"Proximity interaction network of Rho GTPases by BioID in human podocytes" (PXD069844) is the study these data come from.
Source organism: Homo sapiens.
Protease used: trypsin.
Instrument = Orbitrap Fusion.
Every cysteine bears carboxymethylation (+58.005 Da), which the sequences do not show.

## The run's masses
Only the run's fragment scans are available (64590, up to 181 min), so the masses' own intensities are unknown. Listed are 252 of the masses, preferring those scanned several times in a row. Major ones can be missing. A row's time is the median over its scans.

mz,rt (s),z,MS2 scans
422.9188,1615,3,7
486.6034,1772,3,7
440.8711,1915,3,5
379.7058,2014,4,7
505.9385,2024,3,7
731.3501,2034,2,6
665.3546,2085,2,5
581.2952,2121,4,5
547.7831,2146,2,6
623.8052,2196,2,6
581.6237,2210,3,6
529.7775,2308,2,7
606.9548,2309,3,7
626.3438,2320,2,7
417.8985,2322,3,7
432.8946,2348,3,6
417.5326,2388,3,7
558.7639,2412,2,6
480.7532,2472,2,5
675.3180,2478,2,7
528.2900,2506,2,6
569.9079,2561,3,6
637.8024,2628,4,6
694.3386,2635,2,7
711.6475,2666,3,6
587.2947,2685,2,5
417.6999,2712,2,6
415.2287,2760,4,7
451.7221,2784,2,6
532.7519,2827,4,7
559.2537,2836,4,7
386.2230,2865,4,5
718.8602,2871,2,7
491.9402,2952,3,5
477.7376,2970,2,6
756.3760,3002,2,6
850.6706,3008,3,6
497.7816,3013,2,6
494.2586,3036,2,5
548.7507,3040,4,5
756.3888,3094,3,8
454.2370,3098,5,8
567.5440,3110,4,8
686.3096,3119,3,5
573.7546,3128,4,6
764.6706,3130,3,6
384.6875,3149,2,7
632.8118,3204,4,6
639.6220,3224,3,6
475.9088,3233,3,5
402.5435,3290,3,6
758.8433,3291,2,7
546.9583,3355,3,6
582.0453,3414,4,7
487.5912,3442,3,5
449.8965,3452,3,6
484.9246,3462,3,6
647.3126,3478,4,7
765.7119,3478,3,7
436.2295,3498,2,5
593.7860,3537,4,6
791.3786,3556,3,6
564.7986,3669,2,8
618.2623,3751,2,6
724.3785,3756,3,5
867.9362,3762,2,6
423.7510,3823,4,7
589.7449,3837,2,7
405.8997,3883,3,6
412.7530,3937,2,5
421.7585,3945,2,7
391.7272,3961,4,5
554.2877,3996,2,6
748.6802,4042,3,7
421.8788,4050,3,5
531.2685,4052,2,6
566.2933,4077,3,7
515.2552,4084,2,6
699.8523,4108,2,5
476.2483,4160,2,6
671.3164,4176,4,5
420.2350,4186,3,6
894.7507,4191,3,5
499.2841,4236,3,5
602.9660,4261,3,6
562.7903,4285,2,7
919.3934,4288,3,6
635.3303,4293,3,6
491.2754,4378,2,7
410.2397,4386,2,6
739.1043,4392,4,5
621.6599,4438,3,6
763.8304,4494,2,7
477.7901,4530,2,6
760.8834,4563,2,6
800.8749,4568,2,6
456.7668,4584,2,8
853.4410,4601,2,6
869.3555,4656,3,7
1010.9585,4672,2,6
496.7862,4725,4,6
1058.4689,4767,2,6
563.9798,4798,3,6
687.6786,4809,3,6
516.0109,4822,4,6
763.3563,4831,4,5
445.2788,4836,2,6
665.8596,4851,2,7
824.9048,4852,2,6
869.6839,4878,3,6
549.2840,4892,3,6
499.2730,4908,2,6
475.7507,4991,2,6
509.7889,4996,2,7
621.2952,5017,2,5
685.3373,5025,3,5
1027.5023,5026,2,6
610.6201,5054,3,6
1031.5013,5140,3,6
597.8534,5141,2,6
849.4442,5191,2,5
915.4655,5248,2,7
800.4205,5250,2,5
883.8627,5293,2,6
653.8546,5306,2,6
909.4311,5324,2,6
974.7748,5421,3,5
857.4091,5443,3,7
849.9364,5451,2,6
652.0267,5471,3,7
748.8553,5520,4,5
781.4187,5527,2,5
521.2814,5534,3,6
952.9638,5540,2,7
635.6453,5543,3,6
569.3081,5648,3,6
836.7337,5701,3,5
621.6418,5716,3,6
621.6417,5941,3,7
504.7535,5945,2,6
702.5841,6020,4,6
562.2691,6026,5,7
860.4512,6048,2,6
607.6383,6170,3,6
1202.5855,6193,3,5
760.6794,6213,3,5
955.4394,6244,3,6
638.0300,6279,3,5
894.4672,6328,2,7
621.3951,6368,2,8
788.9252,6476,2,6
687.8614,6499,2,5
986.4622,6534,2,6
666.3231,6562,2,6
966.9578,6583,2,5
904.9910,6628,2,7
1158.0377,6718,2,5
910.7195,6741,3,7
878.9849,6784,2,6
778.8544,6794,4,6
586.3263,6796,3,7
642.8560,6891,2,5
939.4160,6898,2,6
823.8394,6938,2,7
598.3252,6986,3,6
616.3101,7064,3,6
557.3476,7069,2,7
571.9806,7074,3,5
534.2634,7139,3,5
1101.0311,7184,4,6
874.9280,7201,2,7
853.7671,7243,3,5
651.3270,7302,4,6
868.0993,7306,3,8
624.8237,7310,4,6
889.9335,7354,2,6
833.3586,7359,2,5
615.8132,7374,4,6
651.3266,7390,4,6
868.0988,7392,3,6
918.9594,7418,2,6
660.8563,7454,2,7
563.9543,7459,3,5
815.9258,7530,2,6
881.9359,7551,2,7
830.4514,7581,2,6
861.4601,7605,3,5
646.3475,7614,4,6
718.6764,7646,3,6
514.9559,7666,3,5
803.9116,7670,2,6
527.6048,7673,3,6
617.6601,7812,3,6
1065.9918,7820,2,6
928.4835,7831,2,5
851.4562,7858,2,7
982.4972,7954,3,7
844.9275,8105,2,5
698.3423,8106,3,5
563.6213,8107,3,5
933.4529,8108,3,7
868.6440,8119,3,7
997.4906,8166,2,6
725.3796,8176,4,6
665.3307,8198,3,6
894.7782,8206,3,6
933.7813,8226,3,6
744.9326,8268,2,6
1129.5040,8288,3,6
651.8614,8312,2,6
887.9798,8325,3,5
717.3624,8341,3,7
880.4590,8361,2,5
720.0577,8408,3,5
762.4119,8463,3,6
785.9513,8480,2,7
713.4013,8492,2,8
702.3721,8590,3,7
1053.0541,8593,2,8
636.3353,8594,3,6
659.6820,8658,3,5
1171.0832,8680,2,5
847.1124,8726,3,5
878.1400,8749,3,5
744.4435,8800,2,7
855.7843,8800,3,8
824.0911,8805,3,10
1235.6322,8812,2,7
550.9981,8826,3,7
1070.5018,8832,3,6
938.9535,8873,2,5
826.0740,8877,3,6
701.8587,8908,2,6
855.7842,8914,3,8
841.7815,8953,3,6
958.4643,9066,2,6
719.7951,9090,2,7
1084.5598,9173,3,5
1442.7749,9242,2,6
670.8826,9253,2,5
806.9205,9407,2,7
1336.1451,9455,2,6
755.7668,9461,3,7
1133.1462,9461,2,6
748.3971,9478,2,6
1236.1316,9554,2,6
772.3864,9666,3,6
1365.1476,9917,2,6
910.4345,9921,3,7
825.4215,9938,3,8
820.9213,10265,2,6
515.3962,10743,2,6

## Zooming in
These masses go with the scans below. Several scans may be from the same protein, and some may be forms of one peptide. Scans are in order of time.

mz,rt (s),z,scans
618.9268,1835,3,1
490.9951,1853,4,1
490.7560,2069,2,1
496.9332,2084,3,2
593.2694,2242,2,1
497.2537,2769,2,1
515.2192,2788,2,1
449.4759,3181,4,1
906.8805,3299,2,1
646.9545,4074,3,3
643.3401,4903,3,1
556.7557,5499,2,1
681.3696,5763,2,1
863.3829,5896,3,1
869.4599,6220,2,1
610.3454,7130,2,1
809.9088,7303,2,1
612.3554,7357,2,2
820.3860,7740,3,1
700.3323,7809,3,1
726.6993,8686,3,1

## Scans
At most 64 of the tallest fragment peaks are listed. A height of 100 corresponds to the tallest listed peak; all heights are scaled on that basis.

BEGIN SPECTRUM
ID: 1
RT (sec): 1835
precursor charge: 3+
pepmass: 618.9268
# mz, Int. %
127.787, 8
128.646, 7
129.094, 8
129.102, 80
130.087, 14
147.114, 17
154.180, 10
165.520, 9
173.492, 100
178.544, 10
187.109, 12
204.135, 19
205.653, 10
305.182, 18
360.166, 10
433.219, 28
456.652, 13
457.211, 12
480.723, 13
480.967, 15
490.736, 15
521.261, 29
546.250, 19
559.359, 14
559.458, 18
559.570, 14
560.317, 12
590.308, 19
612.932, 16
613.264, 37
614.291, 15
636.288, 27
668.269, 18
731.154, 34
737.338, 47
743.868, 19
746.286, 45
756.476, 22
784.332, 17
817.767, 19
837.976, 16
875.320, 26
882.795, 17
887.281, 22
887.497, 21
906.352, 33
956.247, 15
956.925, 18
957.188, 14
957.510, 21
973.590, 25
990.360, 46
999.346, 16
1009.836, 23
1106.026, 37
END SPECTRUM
Candidate sequences:
  SERPCDEDKTDSETGK 99%
Fragment ions: 129.102 [y1-H2O] | 130.087 [y1-NH3] | 147.114 [y1] | 187.109 [y2-NH3] | 204.135 [y2] | 305.182 [y3] | 360.166 [y7-H2O^2] | 433.219 [y8^2] | 490.736 [y9^2] | 521.261 [y5] | 546.250 [y10-H2O^2] | 612.932 [parent-H2O^3] | 613.264 [parent-NH3^3] | 636.288 [y6] | 737.338 [y7] | 746.286 [b6] | 875.320 [b7] | 990.360 [b8]

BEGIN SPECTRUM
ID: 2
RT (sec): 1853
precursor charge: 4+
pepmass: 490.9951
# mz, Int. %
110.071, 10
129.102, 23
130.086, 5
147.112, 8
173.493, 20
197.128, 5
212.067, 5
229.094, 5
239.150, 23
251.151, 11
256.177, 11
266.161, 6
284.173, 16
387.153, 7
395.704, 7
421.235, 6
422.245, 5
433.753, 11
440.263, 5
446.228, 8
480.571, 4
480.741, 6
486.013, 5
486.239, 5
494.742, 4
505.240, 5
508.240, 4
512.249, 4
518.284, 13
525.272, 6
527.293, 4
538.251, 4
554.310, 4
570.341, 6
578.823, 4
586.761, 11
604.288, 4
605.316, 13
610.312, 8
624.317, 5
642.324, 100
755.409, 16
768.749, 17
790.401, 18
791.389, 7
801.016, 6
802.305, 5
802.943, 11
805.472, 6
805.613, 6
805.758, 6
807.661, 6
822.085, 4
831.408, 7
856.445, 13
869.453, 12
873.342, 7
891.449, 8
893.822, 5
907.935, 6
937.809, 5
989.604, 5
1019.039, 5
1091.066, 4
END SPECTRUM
Candidate sequences:
  VRPSSDLNNSTGQSPHHK 99%
Fragment ions: 110.071 [imm. H] | 129.102 [y1-H2O] | 130.086 [y1-NH3] | 147.112 [y1] | 229.094 [int(NN)] | 239.150 [b2-NH3] | 256.177 [b2] | 266.161 [y2-H2O] | 284.173 [y2] | 387.153 [int(PSSD)] | 395.704 [y7^2] | 421.235 [y3] | 440.263 [b4] | 446.228 [y8^2] | 480.741 [y9-H2O^2] | 518.284 [y4] | 527.293 [b5] | 538.251 [y10-NH3^2] | 605.316 [y5] | 624.317 [b6-H2O] | 642.324 [b6] | 755.409 [b7] | 790.401 [y7] | 869.453 [b8] | 891.449 [y8] | 907.935 [b17^2]

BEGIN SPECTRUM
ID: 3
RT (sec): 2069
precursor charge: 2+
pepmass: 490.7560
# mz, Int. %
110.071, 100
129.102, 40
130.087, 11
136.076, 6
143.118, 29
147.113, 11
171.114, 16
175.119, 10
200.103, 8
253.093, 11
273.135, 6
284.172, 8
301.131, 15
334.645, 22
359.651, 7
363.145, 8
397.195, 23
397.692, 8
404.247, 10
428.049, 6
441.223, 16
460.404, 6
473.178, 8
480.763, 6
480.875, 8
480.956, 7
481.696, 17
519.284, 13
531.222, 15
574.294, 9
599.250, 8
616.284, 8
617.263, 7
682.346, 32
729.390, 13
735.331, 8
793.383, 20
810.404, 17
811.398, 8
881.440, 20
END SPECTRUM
Candidate sequences:
  VAQYDKEK 99%
Fragment ions: 129.102 [y1-H2O] | 130.087 [y1-NH3] | 136.076 [imm. Y] | 143.118 [a2] | 147.113 [y1] | 171.114 [b2] | 397.195 [y6-NH3^2] | 404.247 [y3] | 441.223 [y7^2] | 519.284 [y4] | 682.346 [y5] | 793.383 [y6-NH3] | 810.404 [y6] | 881.440 [y7]

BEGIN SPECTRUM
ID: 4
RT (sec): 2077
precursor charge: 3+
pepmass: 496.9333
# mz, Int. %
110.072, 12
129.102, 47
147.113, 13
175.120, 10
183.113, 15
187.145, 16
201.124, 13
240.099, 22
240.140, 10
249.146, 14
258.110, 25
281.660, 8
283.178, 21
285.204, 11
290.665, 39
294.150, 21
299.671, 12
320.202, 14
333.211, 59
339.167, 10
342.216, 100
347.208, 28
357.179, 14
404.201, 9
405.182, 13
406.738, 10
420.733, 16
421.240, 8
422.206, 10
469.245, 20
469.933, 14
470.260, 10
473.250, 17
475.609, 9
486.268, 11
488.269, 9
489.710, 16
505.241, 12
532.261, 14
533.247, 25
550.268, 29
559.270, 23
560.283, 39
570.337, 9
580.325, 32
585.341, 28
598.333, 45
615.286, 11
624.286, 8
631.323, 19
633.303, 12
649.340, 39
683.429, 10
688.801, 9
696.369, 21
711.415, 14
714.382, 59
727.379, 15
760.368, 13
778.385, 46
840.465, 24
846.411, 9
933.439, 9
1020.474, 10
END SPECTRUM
Candidate sequences:
  RKPDTIEVQQM[Oxidation]K 99%
Fragment ions: 129.102 [y1-H2O] | 147.113 [y1] | 240.140 [b4-H2O^2] | 249.146 [b4^2] | 285.204 [b2] | 290.665 [b5-H2O^2] | 294.150 [y2] | 299.671 [b5^2] | 339.167 [int(EVQ-H2O)] | 347.208 [b6-H2O^2] | 357.179 [int(EVQ)] | 404.201 [y3-H2O] | 405.182 [y3-NH3] | 420.733 [b7^2] | 422.206 [y3] | 470.260 [b8^2] | 486.268 [y4-CH4SO] | 532.261 [y4-H2O] | 533.247 [y4-NH3] | 550.268 [y4] | 570.337 [a5] | 580.325 [b5-H2O] | 585.341 [y5-CH4SO] | 598.333 [b5] | 649.340 [y5] | 711.415 [b6] | 714.382 [y6-CH4SO] | 760.368 [y6-H2O] | 778.385 [y6] | 840.465 [b7]

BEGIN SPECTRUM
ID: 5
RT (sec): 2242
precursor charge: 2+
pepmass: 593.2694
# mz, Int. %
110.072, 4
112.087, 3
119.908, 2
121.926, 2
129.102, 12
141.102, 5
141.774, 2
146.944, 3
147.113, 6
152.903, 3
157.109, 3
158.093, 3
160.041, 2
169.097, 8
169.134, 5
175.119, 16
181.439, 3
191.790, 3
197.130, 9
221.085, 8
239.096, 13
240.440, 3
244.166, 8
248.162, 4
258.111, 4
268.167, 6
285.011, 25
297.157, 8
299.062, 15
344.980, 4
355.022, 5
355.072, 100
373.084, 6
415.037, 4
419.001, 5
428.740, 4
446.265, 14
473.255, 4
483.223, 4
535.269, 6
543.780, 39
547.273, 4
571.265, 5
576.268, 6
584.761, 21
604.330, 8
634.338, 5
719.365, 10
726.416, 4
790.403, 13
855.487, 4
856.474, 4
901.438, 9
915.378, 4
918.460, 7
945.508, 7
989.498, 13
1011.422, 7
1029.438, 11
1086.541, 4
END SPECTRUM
Candidate sequences:
  RNTYVCSER 90%
Fragment ions: 112.087 [imm. R-NH3] | 157.109 [y1-H2O] | 158.093 [y1-NH3] | 175.119 [y1] | 535.269 [b4] | 584.761 [parent-NH3^2] | 634.338 [b5] | 915.378 [y7] | 1011.422 [b8] | 1029.438 [y8]

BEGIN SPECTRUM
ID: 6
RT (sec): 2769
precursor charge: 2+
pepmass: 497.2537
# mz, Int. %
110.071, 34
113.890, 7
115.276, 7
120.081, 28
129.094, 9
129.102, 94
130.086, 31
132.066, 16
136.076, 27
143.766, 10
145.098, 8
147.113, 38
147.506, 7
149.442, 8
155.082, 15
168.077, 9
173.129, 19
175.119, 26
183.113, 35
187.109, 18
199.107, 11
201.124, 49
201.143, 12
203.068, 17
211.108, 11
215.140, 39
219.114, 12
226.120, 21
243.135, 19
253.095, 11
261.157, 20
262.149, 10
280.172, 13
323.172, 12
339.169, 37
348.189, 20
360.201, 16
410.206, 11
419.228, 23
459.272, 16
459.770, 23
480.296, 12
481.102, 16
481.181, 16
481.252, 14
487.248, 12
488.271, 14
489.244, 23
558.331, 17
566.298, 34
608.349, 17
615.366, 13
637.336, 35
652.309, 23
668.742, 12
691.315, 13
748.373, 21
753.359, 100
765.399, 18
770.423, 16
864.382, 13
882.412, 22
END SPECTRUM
Candidate sequences:
  EVQAFASNK 99%
Fragment ions: 120.081 [imm. F] | 129.102 [y1-H2O] | 130.086 [y1-NH3] | 147.113 [y1] | 201.124 [a2] | 211.108 [b2-H2O] | 261.157 [y2] | 339.169 [b3-H2O] | 348.189 [y3] | 410.206 [b4-H2O] | 419.228 [y4] | 566.298 [y5] | 637.336 [y6] | 748.373 [y7-NH3] | 765.399 [y7]

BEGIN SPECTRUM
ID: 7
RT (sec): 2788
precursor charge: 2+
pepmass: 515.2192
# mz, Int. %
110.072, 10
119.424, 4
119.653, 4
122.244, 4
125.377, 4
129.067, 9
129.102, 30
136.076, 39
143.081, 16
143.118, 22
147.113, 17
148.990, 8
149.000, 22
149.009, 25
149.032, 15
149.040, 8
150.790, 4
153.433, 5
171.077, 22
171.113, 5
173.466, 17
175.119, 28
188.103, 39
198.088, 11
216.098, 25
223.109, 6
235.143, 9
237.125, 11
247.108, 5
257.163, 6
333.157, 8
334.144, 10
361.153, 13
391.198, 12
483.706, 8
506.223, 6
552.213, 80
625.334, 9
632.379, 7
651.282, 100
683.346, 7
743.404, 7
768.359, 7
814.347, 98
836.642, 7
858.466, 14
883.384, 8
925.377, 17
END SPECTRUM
Candidate sequences:
  NTYVCSER 99%
Fragment ions: 136.076 [imm. Y] | 175.119 [y1] | 188.103 [a2] | 198.088 [b2-H2O] | 216.098 [b2] | 361.153 [b3-H2O] | 391.198 [y3] | 506.223 [parent-H2O^2] | 552.213 [y4] | 651.282 [y5] | 814.347 [y6]

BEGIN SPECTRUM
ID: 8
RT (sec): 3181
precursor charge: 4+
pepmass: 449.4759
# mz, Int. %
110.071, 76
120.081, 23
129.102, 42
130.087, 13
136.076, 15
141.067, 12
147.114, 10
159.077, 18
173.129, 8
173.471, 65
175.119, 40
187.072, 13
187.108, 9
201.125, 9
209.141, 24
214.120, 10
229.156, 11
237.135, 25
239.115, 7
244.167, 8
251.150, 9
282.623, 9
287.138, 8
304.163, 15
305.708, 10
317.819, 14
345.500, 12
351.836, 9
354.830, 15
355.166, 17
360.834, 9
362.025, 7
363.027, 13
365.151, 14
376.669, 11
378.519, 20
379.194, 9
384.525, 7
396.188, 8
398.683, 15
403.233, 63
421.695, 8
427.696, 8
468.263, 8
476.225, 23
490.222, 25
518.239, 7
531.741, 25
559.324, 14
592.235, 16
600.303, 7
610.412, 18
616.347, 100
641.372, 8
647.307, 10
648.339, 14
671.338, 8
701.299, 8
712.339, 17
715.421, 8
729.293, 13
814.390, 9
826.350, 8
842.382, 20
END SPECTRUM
Candidate sequences:
  HVCGHHLHTVGGVVER 99%
Fragment ions: 110.071 [imm. H] | 173.129 [int(TV-CO)] | 175.119 [y1] | 201.125 [int(TV)] | 209.141 [a2] | 214.120 [int(VGG)] | 237.135 [b2] | 239.115 [int(HT)] | 251.150 [int(HL)] | 287.138 [y2-NH3] | 304.163 [y2] | 360.834 [b9^3] | 365.151 [b6^2] | 403.233 [y3] | 421.695 [b7^2] | 468.263 [y9-H2O^2] | 490.222 [b8^2] | 531.741 [b9-H2O^2] | 559.324 [y5] | 592.235 [b5] | 616.347 [y6] | 647.307 [b12^2] | 701.299 [a6] | 715.421 [y7] | 729.293 [b6] | 842.382 [b7]

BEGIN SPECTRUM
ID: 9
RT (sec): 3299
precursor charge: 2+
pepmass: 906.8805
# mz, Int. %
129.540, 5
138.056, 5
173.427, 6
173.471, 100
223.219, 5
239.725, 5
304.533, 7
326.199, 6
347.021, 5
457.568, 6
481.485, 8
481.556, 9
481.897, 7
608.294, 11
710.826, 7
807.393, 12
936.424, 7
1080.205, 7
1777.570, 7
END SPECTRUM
Candidate sequences:
  ADTSLNNCEGAAGSTSEK 60%
Fragment ions: 608.294 [y6] | 807.393 [y9] | 936.424 [y10]

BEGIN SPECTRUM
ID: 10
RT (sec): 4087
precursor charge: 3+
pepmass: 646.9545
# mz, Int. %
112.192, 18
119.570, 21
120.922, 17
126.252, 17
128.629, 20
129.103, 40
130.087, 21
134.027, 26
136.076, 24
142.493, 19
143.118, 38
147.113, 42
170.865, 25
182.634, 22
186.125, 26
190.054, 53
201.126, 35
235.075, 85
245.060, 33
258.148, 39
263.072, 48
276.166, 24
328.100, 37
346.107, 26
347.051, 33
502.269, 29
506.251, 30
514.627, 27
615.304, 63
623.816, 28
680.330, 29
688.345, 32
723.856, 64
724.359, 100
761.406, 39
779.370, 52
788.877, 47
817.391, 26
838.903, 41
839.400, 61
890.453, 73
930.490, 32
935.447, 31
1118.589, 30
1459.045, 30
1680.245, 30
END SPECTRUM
Candidate sequences:
  CTTEAEQDIEEEKVEK 99%
Fragment ions: 129.103 [y1-H2O] | 130.087 [y1-NH3] | 134.027 [a1] | 147.113 [y1] | 235.075 [a2] | 245.060 [b2-H2O] | 258.148 [y2-H2O] | 263.072 [b2] | 346.107 [b3-H2O] | 502.269 [y8^2] | 615.304 [y10-NH3^2] | 623.816 [y10^2] | 688.345 [y11^2] | 723.856 [y12^2] | 724.359 [y12^2 isotope] | 761.406 [y6] | 779.370 [y13-H2O^2] | 838.903 [y14^2] | 839.400 [y14^2 isotope] | 890.453 [y7]

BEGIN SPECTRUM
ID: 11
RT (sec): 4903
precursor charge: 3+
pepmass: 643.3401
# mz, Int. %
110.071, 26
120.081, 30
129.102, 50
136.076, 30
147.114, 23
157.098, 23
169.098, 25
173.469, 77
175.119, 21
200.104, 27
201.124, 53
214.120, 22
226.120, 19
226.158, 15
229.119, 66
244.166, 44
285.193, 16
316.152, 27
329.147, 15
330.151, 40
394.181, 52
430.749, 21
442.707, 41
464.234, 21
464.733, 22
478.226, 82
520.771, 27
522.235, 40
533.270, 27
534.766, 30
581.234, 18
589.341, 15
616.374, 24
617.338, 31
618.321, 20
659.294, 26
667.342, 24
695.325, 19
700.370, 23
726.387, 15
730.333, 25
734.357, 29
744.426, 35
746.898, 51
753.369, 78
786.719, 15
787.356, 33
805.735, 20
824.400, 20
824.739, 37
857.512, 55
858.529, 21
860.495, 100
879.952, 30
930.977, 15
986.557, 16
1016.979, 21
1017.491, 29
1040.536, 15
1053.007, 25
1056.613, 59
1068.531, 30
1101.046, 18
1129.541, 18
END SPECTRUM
Candidate sequences:
  RYSDHAGPAIPSVVAYPK 99%
Fragment ions: 110.071 [imm. H] | 129.102 [y1-H2O] | 136.076 [imm. Y] | 147.114 [y1] | 226.120 [int(AGP)] | 226.158 [y2-H2O] | 244.166 [y2] | 330.151 [b5^2] | 394.181 [b7^2] | 430.749 [y8^2] | 442.707 [b8^2] | 478.226 [b9^2] | 522.235 [b4] | 534.766 [b10^2] | 617.338 [int(PSVVAY)] | 659.294 [b5] | 667.342 [b13-H2O^2] | 730.333 [b6] | 787.356 [b7] | 860.495 [y8] | 1040.536 [a10] | 1068.531 [b10]

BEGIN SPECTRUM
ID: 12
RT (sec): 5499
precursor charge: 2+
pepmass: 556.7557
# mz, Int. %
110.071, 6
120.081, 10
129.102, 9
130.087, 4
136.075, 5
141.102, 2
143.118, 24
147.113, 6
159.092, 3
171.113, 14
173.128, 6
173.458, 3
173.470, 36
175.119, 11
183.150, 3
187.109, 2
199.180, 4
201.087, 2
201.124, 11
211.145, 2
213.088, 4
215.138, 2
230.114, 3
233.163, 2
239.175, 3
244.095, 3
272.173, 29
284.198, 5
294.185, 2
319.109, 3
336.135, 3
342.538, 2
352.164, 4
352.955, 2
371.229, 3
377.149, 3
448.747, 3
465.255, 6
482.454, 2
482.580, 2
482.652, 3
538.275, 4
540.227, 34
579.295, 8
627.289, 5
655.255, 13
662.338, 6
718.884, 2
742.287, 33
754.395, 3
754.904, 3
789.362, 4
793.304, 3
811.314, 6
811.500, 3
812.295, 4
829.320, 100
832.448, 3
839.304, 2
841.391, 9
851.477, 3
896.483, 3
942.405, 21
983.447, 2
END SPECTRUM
Candidate sequences:
  GLISSDGFCR 99%
Fragment ions: 120.081 [imm. F] | 143.118 [a2] | 171.113 [b2] | 173.128 [int(IS-CO)] | 175.119 [y1] | 201.124 [int(IS)] | 284.198 [b3] | 319.109 [y2-NH3] | 336.135 [y2] | 371.229 [b4] | 540.227 [y4] | 655.255 [y5] | 742.287 [y6] | 811.314 [y7-H2O] | 812.295 [y7-NH3] | 829.320 [y7] | 942.405 [y8]

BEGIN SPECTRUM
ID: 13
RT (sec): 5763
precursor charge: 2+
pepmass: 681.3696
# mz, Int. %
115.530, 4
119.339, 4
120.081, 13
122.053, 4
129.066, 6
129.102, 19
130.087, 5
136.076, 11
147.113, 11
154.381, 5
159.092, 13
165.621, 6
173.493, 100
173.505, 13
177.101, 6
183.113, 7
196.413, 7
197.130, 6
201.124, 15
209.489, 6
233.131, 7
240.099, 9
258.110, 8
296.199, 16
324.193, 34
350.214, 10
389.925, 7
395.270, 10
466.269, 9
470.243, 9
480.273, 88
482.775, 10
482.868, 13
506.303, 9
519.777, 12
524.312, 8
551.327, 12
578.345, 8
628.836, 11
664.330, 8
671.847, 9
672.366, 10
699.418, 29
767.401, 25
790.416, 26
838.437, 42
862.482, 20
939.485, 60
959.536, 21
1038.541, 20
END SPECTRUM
Candidate sequences:
  [Gln->pyro-Glu]-QLVVTATDKFEK 99%
Fragment ions: 120.081 [imm. F] | 129.102 [y1-H2O] | 130.087 [y1-NH3] | 147.113 [y1] | 197.130 [a2] | 296.199 [a3] | 324.193 [b3] | 470.243 [y8^2] | 506.303 [b5-H2O] | 519.777 [y9^2] | 524.312 [b5] | 551.327 [y4] | 672.366 [parent-H2O^2] | 767.401 [y6] | 838.437 [y7] | 939.485 [y8] | 1038.541 [y9]

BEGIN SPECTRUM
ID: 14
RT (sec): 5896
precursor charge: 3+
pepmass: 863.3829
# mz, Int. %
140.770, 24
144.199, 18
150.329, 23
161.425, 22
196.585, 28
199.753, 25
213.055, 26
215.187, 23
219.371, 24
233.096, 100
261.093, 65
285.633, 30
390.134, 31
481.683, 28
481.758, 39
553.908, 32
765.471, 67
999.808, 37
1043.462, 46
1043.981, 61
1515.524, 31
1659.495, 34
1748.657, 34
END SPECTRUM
Candidate sequences:
  CVELDCWDGKGEDQEPIITHGK 60%
Fragment ions: 233.096 [a2] | 261.093 [b2] | 390.134 [b3] | 765.471 [y7] | 1043.462 [y18^2]

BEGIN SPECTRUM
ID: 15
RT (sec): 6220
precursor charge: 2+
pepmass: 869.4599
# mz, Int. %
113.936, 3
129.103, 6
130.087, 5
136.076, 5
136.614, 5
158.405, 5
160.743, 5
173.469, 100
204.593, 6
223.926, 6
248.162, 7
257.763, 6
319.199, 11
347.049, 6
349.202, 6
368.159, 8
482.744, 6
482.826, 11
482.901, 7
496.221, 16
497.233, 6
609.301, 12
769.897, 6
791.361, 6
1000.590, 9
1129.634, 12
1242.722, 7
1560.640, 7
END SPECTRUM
Candidate sequences:
  [Gln->pyro-Glu]-QQQQIEAQQQLLATK 90%
Fragment ions: 129.103 [y1-H2O] | 130.087 [y1-NH3] | 248.162 [y2] | 319.199 [y3] | 368.159 [b3] | 496.221 [b4] | 609.301 [b5] | 791.361 [b7-H2O] | 1000.590 [y9] | 1129.634 [y10] | 1242.722 [y11]

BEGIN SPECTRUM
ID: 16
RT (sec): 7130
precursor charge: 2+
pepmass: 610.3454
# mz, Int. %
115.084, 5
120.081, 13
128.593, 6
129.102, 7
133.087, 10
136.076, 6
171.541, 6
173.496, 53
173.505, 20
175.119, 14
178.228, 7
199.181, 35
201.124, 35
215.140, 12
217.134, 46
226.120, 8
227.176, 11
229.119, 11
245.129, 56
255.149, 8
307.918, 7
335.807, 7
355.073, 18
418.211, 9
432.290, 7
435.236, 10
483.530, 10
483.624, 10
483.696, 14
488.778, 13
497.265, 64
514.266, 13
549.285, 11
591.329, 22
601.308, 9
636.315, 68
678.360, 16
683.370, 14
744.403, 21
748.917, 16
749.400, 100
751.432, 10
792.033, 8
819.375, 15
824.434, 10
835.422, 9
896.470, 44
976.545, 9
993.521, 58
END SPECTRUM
Candidate sequences:
  LLPFLSNPYR 99%
Fragment ions: 120.081 [imm. F] | 136.076 [imm. Y] | 175.119 [y1] | 199.181 [a2] | 201.124 [int(LS)] | 217.134 [int(PF-CO)] | 227.176 [b2] | 245.129 [int(PF)] | 418.211 [y3-NH3] | 435.236 [y3] | 497.265 [y8^2] | 549.285 [y4] | 636.315 [y5] | 749.400 [y6] | 896.470 [y7] | 993.521 [y8]

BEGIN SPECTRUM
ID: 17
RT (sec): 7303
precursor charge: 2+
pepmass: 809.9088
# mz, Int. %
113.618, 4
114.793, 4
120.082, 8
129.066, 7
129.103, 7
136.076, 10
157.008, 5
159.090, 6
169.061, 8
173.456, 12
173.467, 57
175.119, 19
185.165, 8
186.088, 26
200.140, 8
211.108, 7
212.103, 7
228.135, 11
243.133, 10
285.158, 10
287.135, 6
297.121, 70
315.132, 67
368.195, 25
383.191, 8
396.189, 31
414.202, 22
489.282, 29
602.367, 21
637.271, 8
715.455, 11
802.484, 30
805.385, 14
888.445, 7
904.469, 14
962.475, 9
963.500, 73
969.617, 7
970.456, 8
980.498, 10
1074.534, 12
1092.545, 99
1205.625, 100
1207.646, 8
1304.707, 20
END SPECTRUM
Candidate sequences:
  EGQVLECSLINSIR 99%
Fragment ions: 169.061 [b2-H2O] | 175.119 [y1] | 186.088 [int(GQ)] | 200.140 [int(QV-CO)] | 228.135 [int(QV)] | 285.158 [int(GQV)] | 287.135 [a3] | 297.121 [b3-H2O] | 315.132 [b3] | 396.189 [b4-H2O] | 414.202 [b4] | 489.282 [y4] | 602.367 [y5] | 715.455 [y6] | 802.484 [y7] | 963.500 [y8] | 1074.534 [y9-H2O] | 1092.545 [y9] | 1205.625 [y10] | 1304.707 [y11]

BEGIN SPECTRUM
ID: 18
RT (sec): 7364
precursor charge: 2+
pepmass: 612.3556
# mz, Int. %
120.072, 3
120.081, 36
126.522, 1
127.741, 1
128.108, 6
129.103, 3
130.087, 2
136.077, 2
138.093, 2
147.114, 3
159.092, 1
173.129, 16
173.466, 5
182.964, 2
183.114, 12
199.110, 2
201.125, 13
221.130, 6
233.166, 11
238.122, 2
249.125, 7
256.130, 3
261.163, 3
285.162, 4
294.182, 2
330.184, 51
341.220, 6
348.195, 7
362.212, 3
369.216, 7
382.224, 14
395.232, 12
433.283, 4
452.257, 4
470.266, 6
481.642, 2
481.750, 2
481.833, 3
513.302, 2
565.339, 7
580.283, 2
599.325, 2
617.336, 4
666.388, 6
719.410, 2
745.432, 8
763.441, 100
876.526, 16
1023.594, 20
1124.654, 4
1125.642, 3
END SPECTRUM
Candidate sequences:
  VTFLPTGITFK 99%
Fragment ions: 120.081 [imm. F] | 129.103 [y1-H2O] | 130.087 [y1-NH3] | 147.114 [y1] | 173.129 [a2] | 183.114 [b2-H2O] | 199.110 [int(PT)] | 201.125 [b2] | 221.130 [int(TF-CO)] | 233.166 [int(FL-CO)] | 238.122 [int(PTG-H2O)] | 249.125 [int(TF)] | 256.130 [int(PTG)] | 261.163 [int(FL)] | 294.182 [y2] | 330.184 [b3-H2O] | 348.195 [b3] | 362.212 [int(TFL)] | 369.216 [int(LPTG)] | 382.224 [y7^2] | 395.232 [y3] | 470.266 [int(PTGIT)] | 565.339 [y5] | 617.336 [int(PTGITF)] | 666.388 [y6] | 745.432 [y7-H2O] | 763.441 [y7] | 876.526 [y8] | 1023.594 [y9] | 1124.654 [y10]

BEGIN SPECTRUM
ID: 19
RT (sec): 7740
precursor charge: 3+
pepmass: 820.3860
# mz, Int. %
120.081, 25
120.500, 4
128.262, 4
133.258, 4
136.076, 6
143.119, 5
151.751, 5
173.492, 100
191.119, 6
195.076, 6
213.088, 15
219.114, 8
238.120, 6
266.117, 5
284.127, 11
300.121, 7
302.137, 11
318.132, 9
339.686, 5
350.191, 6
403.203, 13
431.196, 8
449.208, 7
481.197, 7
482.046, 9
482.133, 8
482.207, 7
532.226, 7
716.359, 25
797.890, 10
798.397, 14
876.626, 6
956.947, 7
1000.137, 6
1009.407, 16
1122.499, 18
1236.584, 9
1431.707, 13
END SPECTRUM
Candidate sequences:
  ETAFVTSEYPVILSFENHCSK 90%
Fragment ions: 120.081 [imm. F] | 136.076 [imm. Y] | 213.088 [b2-H2O] | 284.127 [b3-H2O] | 300.121 [int(TSE-H2O)] | 302.137 [b3] | 318.132 [int(TSE)] | 431.196 [b4-H2O] | 449.208 [b4] | 481.197 [int(TSEY)] | 532.226 [y4] | 716.359 [y12^2] | 797.890 [y13^2] | 798.397 [y13^2 isotope] | 1009.407 [y8] | 1122.499 [y9] | 1431.707 [y12]

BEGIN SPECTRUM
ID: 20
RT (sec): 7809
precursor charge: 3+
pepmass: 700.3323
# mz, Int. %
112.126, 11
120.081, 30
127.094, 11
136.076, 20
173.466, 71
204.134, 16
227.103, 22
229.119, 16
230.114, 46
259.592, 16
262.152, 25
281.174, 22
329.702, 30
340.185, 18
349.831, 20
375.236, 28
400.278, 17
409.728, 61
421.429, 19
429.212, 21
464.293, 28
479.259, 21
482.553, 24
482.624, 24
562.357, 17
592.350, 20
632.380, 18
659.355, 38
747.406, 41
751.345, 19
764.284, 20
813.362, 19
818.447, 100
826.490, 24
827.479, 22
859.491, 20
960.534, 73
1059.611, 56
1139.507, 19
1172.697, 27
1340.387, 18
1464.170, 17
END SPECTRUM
Candidate sequences:
  LDTFCGSPPYAAPELFQGK 90%
Fragment ions: 120.081 [imm. F] | 136.076 [imm. Y] | 204.134 [y2] | 229.119 [b2] | 409.728 [y7^2] | 479.259 [y4] | 592.350 [y5] | 659.355 [y12^2] | 764.284 [b7-H2O] | 818.447 [y7] | 960.534 [y9]

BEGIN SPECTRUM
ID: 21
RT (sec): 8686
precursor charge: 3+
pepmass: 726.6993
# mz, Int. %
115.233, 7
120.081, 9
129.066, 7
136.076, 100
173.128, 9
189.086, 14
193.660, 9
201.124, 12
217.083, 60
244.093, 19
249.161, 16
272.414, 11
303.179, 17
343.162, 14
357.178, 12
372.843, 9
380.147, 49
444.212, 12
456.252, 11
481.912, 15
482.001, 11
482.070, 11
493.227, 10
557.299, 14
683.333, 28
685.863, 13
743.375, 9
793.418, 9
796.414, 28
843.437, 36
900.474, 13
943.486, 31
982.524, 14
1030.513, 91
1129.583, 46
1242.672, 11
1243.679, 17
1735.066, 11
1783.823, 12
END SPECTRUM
Candidate sequences:
  TDYLTVDQLVSFLNEHQR 99%
Fragment ions: 120.081 [imm. F] | 136.076 [imm. Y] | 173.128 [int(TV-CO)] | 189.086 [a2] | 201.124 [int(TV)] | 217.083 [b2] | 244.093 [int(DQ)] | 303.179 [y2] | 343.162 [int(VDQ)] | 357.178 [int(DQL)] | 380.147 [b3] | 444.212 [int(TVDQ)] | 493.227 [b4] | 683.333 [y5] | 685.863 [y11^2] | 743.375 [y12^2] | 796.414 [y6] | 843.437 [y14^2] | 943.486 [y7] | 1030.513 [y8] | 1129.583 [y9] | 1242.672 [y10] | 1243.679 [y10 isotope]

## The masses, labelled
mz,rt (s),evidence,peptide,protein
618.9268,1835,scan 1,SERPCDEDKTDSETGK,ZNF280C
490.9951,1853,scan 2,VRPSSDLNNSTGQSPHHK,MARK3
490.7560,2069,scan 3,VAQYDKEK,PLCB4
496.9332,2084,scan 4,RKPDTIEVQQM[Oxidation]K,MSN (or a close relative)
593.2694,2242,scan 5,RNTYVCSER,MARK3
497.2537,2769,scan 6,EVQAFASNK,ARHGAP5
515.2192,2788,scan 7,NTYVCSER,MARK3
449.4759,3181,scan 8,HVCGHHLHTVGGVVER,RELL1
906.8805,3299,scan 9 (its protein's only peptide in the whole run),ADTSLNNCEGAAGSTSEK (uncertain),"ZFAND5, if the peptide is right (rests on one peptide)"
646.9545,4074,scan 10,CTTEAEQDIEEEKVEK,RELL1
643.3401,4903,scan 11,RYSDHAGPAIPSVVAYPK,MARK3
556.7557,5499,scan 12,GLISSDGFCR,PLCB4
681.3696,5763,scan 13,[Gln->pyro-Glu]-QLVVTATDKFEK,ARHGAP5
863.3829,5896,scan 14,CVELDCWDGKGEDQEPIITHGK (uncertain),"PLCB4, if the peptide is right"
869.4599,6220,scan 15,[Gln->pyro-Glu]-QQQQIEAQQQLLATK,TP53BP2
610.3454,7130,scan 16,LLPFLSNPYR,TP53BP2
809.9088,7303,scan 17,EGQVLECSLINSIR,PLCB4
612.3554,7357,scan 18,VTFLPTGITFK,F11R
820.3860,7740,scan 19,ETAFVTSEYPVILSFENHCSK,PLCB4
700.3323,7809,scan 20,LDTFCGSPPYAAPELFQGK,MARK3 (or a close relative)
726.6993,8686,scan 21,TDYLTVDQLVSFLNEHQR,PLCB4

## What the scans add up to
- Scans 2, 5, 7, 11 and 20: 5 peptides of MAP/microtubule affinity-regulating kinase 3 (MARK3, P27448). These scans cover residues 209-227, 387-404, 417-434 and 505-513 of its 753 residues. 1 of the peptides could also come from a close relative.
- Scans 3, 12, 17, 19 and 21: 5 peptides of 1-phosphatidylinositol 4,5-bisphosphate phosphodiesterase beta-4 (PLCB4, Q15147). These scans cover residues 56-69, 234-251, 285-294, 394-414 and 965-972 of its 1175 residues. Scan 14 may belong here too.
- Scans 6 and 13: 2 peptides of Rho GTPase-activating protein 5 (ARHGAP5, Q13017). These scans cover residues 211-219 and 267-278 of its 1502 residues.
- Scans 8 and 10: 2 peptides of RELT-like protein 1 (RELL1, Q8IUW5). These scans cover residues 88-103 and 174-189 of its 271 residues.
- Scans 15 and 16: 2 peptides of Apoptosis-stimulating of p53 protein 2 (TP53BP2, Q13625). These scans cover residues 138-152 and 702-711 of its 1128 residues.